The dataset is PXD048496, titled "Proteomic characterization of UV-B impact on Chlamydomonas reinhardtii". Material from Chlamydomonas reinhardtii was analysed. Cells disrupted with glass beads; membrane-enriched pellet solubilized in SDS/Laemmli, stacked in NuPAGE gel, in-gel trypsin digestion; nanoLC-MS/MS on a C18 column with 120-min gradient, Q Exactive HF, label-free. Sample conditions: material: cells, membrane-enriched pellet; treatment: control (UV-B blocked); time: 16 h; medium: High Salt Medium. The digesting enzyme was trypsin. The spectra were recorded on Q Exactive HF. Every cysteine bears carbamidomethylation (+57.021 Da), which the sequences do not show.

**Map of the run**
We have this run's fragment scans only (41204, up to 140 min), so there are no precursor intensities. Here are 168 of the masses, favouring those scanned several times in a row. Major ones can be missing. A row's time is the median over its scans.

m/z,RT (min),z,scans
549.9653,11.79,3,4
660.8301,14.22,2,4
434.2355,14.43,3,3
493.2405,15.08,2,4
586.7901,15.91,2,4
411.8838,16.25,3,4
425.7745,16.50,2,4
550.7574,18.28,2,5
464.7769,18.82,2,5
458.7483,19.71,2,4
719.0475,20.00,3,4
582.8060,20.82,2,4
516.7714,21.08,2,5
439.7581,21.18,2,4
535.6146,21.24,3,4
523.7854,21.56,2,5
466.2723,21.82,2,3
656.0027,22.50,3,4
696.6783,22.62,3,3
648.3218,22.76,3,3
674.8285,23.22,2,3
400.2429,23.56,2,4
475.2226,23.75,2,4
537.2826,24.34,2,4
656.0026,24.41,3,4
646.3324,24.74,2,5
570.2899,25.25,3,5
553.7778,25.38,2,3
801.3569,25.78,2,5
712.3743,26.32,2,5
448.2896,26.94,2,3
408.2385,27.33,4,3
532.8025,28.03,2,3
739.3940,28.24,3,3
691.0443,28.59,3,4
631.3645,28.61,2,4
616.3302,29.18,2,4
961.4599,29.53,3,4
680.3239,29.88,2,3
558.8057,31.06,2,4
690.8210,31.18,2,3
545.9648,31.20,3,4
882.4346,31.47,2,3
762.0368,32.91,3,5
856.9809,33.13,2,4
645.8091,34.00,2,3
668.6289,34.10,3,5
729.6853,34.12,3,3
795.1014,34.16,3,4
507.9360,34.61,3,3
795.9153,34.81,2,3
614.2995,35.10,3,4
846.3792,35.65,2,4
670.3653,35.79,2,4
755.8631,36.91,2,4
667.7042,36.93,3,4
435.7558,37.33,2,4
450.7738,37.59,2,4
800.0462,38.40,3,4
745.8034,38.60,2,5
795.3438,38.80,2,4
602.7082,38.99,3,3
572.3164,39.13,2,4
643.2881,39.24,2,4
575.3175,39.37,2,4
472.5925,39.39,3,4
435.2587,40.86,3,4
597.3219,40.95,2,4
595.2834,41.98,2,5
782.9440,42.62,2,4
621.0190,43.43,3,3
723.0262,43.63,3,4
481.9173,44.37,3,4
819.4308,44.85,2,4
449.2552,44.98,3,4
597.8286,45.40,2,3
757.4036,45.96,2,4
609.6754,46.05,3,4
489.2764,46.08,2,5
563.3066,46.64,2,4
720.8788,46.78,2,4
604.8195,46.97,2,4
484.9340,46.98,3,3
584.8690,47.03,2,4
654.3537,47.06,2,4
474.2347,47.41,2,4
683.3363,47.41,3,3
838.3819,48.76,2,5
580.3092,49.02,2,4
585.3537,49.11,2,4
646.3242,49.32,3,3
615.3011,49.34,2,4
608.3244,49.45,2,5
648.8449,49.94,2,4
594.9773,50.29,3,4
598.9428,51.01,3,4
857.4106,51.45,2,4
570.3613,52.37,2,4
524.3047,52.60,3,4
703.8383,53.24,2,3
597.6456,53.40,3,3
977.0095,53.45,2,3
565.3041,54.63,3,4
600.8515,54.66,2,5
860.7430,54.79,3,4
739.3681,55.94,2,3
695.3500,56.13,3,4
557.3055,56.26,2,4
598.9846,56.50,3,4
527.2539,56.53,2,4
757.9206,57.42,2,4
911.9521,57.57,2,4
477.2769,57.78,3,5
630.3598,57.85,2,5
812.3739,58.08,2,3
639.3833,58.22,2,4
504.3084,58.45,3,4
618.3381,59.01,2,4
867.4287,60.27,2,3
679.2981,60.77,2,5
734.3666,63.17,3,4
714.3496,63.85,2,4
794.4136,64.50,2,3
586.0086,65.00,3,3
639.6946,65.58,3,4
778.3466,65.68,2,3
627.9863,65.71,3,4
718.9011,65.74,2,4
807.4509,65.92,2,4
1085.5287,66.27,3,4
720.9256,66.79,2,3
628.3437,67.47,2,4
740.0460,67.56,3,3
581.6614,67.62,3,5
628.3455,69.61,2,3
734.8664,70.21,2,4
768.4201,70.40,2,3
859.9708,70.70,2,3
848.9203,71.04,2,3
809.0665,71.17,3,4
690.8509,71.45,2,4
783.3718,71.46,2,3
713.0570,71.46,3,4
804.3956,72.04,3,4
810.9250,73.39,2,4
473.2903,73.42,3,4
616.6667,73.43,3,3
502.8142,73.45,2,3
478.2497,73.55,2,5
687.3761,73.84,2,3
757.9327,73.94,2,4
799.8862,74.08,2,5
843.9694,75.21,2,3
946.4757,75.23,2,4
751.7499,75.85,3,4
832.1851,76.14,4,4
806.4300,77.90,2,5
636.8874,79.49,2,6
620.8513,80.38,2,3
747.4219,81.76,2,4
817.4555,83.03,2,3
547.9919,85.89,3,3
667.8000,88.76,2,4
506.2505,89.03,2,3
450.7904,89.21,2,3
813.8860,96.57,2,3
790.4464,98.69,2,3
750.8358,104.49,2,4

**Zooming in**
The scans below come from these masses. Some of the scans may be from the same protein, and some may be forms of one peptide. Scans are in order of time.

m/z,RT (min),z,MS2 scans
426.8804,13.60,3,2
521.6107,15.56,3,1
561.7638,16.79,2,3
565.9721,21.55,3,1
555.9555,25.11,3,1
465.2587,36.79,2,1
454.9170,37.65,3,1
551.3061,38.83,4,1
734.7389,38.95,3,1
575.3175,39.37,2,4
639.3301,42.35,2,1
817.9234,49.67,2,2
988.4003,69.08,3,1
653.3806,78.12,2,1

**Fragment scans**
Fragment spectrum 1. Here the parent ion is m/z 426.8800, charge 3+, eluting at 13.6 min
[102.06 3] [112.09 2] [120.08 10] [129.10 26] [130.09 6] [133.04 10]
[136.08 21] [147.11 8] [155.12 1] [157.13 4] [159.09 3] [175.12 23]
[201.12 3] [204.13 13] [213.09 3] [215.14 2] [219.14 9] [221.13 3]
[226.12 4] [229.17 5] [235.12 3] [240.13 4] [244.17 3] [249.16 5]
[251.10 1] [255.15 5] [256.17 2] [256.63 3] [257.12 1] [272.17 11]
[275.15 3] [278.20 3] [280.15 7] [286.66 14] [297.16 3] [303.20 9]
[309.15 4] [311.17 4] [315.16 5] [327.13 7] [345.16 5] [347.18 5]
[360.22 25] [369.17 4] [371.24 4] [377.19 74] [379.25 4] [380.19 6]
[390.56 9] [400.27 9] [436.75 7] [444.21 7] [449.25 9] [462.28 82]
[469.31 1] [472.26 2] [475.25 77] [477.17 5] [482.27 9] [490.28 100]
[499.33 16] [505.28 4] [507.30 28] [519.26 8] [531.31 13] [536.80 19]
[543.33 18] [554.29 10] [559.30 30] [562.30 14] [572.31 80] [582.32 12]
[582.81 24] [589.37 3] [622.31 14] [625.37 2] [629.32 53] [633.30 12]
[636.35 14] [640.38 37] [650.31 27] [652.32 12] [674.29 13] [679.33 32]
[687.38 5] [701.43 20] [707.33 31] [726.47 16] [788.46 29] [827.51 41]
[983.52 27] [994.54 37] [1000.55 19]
Peak labels: 112.09 is R-NH3 immonium | 129.10 is y1-H2O | 130.09 is y1-NH3 | 133.04 is C(cam) immonium | 136.08 is Y immonium | 147.11 is y1 | 204.13 is y2 | 286.66 is y6(2+) | 303.20 is y3 | 315.16 is y7(2+) | 360.22 is y4 | 369.17 is internal PN[Deamidated]GV | 377.19 is b3 | 462.28 is a4 | 475.25 is y5 | 490.28 is b4 | 572.31 is y6 | 629.32 is y7 | 650.31 is b5 | 679.33 is a6 | 707.33 is b6
ID: RYGLCGPN[Deamidated]GVGK
Probability correct: 0.99

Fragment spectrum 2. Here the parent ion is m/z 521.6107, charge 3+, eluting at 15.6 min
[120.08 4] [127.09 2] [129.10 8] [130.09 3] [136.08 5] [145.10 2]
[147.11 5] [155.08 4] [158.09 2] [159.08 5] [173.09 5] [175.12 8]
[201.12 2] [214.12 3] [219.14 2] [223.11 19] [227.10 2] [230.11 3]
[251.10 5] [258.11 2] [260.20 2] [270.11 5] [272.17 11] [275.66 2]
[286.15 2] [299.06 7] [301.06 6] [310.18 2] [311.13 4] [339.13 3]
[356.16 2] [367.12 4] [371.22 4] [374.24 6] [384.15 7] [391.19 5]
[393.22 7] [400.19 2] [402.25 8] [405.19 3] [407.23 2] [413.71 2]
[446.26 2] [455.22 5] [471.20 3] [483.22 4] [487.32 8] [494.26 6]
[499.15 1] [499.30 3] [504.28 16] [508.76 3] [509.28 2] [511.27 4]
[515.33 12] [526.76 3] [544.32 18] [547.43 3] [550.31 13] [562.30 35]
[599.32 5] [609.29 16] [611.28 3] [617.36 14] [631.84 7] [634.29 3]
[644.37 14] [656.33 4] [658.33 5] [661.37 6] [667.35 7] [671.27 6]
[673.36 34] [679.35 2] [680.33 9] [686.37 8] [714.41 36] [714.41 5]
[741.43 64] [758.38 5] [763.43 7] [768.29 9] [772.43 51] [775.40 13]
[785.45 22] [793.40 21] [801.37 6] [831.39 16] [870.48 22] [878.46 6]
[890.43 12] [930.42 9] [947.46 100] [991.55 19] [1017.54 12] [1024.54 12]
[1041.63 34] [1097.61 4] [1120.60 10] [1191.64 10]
Peak labels: 129.10 is y1-H2O | 130.09 is y1-NH3 | 136.08 is Y immonium | 147.11 is y1 | 159.08 is b2 | 230.11 is b3 | 310.18 is y2 | 631.84 is y11(2+) | 667.35 is b8-H2O | 1120.60 is y9 | 1191.64 is y10
ID: TGAAAAEIDRPSIYK
Probability correct: 0.90

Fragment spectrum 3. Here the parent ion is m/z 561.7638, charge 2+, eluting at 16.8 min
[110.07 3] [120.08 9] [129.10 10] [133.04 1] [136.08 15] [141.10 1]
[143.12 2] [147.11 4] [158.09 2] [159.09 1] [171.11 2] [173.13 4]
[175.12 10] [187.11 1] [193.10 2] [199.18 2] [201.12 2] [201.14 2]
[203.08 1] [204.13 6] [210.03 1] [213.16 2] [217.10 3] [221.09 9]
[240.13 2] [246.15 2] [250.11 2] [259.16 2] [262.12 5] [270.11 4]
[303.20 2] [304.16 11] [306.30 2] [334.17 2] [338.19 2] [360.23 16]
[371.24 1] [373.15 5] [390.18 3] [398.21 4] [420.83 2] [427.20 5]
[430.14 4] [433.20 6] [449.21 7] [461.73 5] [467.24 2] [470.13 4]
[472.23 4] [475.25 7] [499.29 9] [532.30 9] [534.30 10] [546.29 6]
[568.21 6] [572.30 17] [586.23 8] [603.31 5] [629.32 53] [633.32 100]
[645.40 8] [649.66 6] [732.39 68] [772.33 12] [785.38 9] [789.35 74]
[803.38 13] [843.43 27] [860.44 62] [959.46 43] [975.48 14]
Relative to scan 1, the neutral mass is about 156.11 Da lighter. Recurring here: scan 1's y1, y2, y3, y4, y5, y6 and y7. Shifted by that mass: that scan's b3 to 221.09 (b2 here), b4 to 334.17 (b3 here).
Peak labels: 129.10 is y1-H2O | 133.04 is C(cam) immonium | 136.08 is Y immonium | 147.11 is y1 | 187.11 is y2-NH3 | 193.10 is a2 | 203.08 is b2-H2O | 204.13 is y2 | 221.09 is b2 | 270.11 is internal GPN[Deamidated] | 303.20 is y3 | 334.17 is b3 | 360.23 is y4 | 430.14 is internal CGPN[Deamidated] | 475.25 is y5 | 572.30 is y6 | 629.32 is y7 | 772.33 is y8-NH3 | 789.35 is y8 | 959.46 is y10
ID: YGLCGPN[Deamidated]GVGK
Probability correct: 0.99

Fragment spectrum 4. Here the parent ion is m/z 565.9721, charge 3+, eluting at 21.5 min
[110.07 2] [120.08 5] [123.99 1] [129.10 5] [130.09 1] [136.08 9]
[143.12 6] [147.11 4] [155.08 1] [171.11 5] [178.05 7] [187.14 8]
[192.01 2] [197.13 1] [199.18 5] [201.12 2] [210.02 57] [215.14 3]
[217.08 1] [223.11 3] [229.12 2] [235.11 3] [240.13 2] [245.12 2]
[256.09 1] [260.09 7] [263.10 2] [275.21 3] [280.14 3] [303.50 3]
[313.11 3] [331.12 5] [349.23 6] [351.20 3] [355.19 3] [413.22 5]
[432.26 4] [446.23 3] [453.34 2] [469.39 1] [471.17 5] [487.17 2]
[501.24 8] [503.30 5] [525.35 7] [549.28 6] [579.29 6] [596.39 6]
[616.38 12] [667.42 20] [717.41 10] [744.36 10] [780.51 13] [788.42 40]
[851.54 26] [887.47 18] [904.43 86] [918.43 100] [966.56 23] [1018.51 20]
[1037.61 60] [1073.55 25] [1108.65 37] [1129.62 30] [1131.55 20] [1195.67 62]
Peak labels: 110.07 is H immonium | 129.10 is y1-H2O | 130.09 is y1-NH3 | 143.12 is a2 | 147.11 is y1 | 171.11 is b2 | 240.13 is b3-H2O | 260.09 is internal SGD | 275.21 is y2 | 280.14 is internal AAH | 331.12 is internal ASGD | 525.35 is y4 | 596.39 is y5 | 667.42 is y6 | 780.51 is y7 | 851.54 is y8 | 966.56 is y9 | 1037.61 is y10 | 1108.65 is y11 | 1195.67 is y12
ID: VASGDASAADALAAHLKK
Probability correct: 0.99

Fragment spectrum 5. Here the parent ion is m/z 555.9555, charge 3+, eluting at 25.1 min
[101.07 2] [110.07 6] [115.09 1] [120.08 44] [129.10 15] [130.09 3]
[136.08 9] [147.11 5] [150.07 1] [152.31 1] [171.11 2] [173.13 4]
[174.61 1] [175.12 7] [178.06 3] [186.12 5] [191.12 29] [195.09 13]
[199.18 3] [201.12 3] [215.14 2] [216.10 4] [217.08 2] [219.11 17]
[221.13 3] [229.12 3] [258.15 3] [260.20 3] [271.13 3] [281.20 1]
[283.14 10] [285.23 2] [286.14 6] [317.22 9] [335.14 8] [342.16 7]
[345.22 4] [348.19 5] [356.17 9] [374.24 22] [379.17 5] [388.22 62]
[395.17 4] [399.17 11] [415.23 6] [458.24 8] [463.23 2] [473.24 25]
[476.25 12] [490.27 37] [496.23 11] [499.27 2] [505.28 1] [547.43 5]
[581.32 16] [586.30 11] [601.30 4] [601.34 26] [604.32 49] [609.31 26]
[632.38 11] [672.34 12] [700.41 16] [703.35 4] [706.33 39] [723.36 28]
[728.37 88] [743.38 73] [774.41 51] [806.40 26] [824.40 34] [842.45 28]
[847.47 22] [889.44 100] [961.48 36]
Peak labels: 110.07 is H immonium | 120.08 is F immonium | 129.10 is y1-H2O | 130.09 is y1-NH3 | 147.11 is y1 | 186.12 is y2-H2O | 195.09 is b2 | 342.16 is b3 | 356.17 is internal AFH | 379.17 is internal HPSG | 388.22 is y4 | 415.23 is internal FGPI | 496.23 is b5 | 581.32 is a6 | 609.31 is b6 | 672.34 is y6 | 706.33 is b7-NH3 | 723.36 is b7 | 743.38 is y7 | 806.40 is b8-H2O | 824.40 is b8 | 842.45 is y8
ID: GHFGPINTVAFHPSGK
Probability correct: 0.99

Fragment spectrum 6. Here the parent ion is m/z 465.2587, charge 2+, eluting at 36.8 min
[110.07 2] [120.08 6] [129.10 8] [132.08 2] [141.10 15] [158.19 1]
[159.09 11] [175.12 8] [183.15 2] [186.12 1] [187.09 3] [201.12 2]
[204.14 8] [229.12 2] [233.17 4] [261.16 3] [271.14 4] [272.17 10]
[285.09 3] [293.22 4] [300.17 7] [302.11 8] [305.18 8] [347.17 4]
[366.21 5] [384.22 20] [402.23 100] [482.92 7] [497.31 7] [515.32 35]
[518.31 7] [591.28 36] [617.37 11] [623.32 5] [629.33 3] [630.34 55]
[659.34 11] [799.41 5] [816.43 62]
Peak labels: 129.10 is y1-H2O | 159.09 is W immonium | 186.12 is y2-H2O | 201.12 is internal DL-CO | 204.14 is y2 | 229.12 is internal DL | 272.17 is a2 | 300.17 is b2 | 302.11 is internal WD | 305.18 is y3 | 384.22 is y4-H2O | 402.23 is y4 | 497.31 is y5-H2O | 515.32 is y5 | 630.34 is y6 | 799.41 is y7-NH3 | 816.43 is y7
ID: IWDLPTGK
Probability correct: 0.99

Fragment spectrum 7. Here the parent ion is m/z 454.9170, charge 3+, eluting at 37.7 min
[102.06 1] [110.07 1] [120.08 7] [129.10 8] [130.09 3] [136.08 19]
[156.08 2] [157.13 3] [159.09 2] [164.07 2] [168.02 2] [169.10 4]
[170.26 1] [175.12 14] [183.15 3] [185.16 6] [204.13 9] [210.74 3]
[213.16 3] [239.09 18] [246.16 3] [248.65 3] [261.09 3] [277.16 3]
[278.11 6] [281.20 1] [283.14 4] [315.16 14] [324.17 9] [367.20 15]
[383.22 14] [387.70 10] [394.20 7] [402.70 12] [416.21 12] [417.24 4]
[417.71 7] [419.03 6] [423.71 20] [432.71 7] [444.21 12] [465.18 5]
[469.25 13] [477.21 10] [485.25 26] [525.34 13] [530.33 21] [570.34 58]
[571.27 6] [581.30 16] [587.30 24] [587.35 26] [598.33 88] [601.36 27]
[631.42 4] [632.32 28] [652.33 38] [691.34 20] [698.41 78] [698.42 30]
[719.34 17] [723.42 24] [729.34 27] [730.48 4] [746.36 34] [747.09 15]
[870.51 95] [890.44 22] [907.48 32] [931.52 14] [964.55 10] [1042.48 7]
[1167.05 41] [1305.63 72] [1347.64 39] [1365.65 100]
Peak labels: 129.10 is y1-H2O | 130.09 is y1-NH3 | 136.08 is Y immonium | 204.13 is y2 | 367.20 is y3 | 383.22 is y7(2+) | 485.25 is b5 | 570.34 is a6 | 581.30 is y5 | 598.33 is b6 | 652.33 is y6
ID: GRVDGLIADVYGK
Probability correct: 0.99

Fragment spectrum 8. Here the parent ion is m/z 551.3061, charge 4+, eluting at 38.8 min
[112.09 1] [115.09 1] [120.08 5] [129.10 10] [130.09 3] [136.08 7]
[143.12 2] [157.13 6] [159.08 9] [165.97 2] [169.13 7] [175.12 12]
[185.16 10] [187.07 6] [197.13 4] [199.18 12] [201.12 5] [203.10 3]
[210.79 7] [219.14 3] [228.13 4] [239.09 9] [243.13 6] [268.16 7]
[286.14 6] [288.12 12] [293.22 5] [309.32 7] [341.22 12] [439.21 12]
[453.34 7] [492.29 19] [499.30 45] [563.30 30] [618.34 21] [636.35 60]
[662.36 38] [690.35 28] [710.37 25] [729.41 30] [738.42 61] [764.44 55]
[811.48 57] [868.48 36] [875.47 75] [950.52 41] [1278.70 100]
Peak labels: 112.09 is R-NH3 immonium | 169.13 is internal PV-CO | 175.12 is y1 | 185.16 is a2 | 187.07 is internal GE | 197.13 is internal PV | 201.12 is internal TV | 228.13 is internal NL | 268.16 is internal PVA | 286.14 is internal GEV | 288.12 is internal TGE | 499.30 is y4 | 636.35 is y5 | 710.37 is b7-H2O | 729.41 is y13-NH3(2+) | 764.44 is y6 | 950.52 is y7 | 1278.70 is y11
ID: VLTGEVEPVAGTVWKHPNLR
Probability correct: 0.90

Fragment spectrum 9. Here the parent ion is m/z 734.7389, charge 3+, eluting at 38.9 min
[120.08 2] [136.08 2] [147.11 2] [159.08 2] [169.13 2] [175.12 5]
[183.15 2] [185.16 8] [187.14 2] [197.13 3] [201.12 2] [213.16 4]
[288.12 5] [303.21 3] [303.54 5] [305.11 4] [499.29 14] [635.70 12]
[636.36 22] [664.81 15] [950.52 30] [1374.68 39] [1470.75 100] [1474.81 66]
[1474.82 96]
Same neutral mass as scan 8, in a different charge state and at about the same time. Recurring here: that scan's y1, y4, y5 and y7.
Peak labels: 159.08 is internal TG | 169.13 is internal PV-CO | 175.12 is y1 | 185.16 is a2 | 197.13 is internal PV | 201.12 is internal TV | 213.16 is b2 | 288.12 is internal TGE | 499.29 is y4 | 636.36 is y5 | 950.52 is y7 | 1474.82 is y13
ID: VLTGEVEPVAGTVWKHPNLR
Probability correct: 0.90

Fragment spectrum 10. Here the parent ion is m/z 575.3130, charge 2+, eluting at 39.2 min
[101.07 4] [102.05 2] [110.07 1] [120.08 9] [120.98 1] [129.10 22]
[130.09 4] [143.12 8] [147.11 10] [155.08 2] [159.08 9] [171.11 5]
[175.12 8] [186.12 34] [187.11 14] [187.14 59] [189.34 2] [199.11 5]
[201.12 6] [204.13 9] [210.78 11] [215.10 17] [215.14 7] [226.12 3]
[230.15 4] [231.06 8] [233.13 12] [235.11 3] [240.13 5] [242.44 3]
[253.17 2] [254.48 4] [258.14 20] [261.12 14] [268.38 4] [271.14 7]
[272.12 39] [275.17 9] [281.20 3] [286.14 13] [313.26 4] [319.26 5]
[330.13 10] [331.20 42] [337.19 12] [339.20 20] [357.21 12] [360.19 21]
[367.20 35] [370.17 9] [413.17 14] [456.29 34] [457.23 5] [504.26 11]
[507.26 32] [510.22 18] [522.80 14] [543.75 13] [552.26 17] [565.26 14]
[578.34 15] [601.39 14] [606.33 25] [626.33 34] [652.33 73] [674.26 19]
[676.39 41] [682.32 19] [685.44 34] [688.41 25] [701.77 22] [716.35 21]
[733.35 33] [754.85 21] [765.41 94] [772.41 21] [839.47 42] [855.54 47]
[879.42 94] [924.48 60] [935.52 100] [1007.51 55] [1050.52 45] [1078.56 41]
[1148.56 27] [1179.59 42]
Compared with scan 7, the neutral mass is about 213.12 Da lighter. The peaks in common include scan 7's y2, y3 and y6. Shifted by that mass: that scan's b5 to 272.12 (b3 here).
Peak labels: 129.10 is y1-H2O | 130.09 is y1-NH3 | 147.11 is y1 | 186.12 is y2-H2O | 187.11 is a2 | 204.13 is y2 | 215.10 is b2 | 272.12 is b3 | 286.14 is internal DGL | 367.20 is y3 | 652.33 is y6 | 765.41 is y7 | 935.52 is y9
ID: VDGLIADVYGK
Probability correct: 0.99

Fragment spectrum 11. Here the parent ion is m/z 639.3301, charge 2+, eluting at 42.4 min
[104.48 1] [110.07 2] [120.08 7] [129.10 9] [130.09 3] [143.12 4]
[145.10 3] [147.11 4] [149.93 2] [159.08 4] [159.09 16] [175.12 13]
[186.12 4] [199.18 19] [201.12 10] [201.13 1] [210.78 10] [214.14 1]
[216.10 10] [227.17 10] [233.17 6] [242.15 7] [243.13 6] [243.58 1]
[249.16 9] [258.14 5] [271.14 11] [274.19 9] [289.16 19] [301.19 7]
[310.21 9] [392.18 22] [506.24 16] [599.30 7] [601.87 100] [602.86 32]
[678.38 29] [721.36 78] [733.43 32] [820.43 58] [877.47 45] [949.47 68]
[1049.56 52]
Peak labels: 120.08 is F immonium | 159.08 is b2 | 175.12 is y1 | 216.10 is b3 | 242.15 is internal AGL | 289.16 is y2 | 721.36 is y6 | 820.43 is y7 | 949.47 is y8
ID: SAGLEVAVFDNR
Probability correct: 0.98

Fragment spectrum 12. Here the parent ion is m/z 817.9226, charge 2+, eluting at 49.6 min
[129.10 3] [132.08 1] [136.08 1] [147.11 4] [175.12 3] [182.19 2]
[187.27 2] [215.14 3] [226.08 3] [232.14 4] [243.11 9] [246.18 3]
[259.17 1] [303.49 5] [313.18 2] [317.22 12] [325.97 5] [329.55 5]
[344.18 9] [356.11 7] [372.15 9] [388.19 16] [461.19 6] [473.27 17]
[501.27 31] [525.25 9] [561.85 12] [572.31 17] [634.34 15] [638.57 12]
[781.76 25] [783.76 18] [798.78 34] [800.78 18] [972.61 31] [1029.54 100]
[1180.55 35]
Peak labels: nothing assigned
ID: none found

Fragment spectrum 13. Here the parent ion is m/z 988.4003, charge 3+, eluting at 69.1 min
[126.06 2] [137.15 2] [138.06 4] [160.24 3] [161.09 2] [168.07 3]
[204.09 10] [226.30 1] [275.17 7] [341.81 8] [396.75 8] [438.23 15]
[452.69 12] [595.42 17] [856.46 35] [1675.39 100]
Peak labels: 161.09 is a2 | 275.17 is y3 | 438.23 is y4 | 856.46 is y8
ID: STEYFDDEEGEELCNCEFSLAYGAK
Probability correct: 0.60

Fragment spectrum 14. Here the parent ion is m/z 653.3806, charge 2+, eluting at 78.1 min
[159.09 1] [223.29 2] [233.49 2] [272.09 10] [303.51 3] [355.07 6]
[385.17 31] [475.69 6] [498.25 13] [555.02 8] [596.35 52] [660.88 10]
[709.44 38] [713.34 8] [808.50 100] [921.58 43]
Peak labels: 272.09 is b3 | 385.17 is b4 | 498.25 is b5 | 596.35 is y6 | 709.44 is y7 | 808.50 is y8 | 921.58 is y9
ID: [Formyl]-GADLIVIPAGVPR
Probability correct: 0.35

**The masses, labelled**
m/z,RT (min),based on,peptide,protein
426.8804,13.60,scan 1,RYGLCGPN[Deamidated]GVGK,Elongation factor 3 (A8ISZ1)
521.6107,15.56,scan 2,TGAAAAEIDRPSIYK,OST3/OST6 family protein (A0A2K3CU16)
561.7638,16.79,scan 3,YGLCGPN[Deamidated]GVGK,Elongation factor 3 (A8ISZ1)
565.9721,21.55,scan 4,VASGDASAADALAAHLKK,Elongation factor 3 (A8ISZ1)
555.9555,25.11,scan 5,GHFGPINTVAFHPSGK,Eukaryotic translation initiation factor 3 subunit I (A8IWL4)
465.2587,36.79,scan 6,IWDLPTGK,Eukaryotic translation initiation factor 3 subunit I (A8IWL4)
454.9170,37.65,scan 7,GRVDGLIADVYGK,Reticulon-like protein (A8JAH1)
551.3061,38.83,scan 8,VLTGEVEPVAGTVWKHPNLR,Elongation factor 3 (A8ISZ1)
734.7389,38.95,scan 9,VLTGEVEPVAGTVWKHPNLR,Elongation factor 3 (A8ISZ1)
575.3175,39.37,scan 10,VDGLIADVYGK,Reticulon-like protein (A8JAH1)
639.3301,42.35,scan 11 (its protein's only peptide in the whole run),SAGLEVAVFDNR,AB hydrolase-1 domain-containing protein (A0A2K3D8Q3) (rests on one peptide)
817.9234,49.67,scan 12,no label,-
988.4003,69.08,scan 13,STEYFDDEEGEELCNCEFSLAYGAK (uncertain),"Elongation factor 3 (A8ISZ1), if the peptide is right"
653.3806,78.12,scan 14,[Formyl]-GADLIVIPAGVPR (only a guess),"MDH2, if the peptide is right"

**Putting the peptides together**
- Scans 1, 3, 4, 8 and 9: 4 peptides of Elongation factor 3 (CHLRE_04g222700v5, A8ISZ1). These scans cover residues 36-53, 472-483 and 734-753 of its 1053 residues. Scan 13 may belong here too.
- Scans 5 and 6: 2 peptides of Eukaryotic translation initiation factor 3 subunit I (CHLRE_03g194400v5, A8IWL4). These scans cover residues 78-85 and 283-298 of its 324 residues.
- Scans 7 and 10: 2 peptides of Reticulon-like protein (CHLRE_16g689087v5, A8JAH1). These scans cover residues 244-256 of its 353 residues.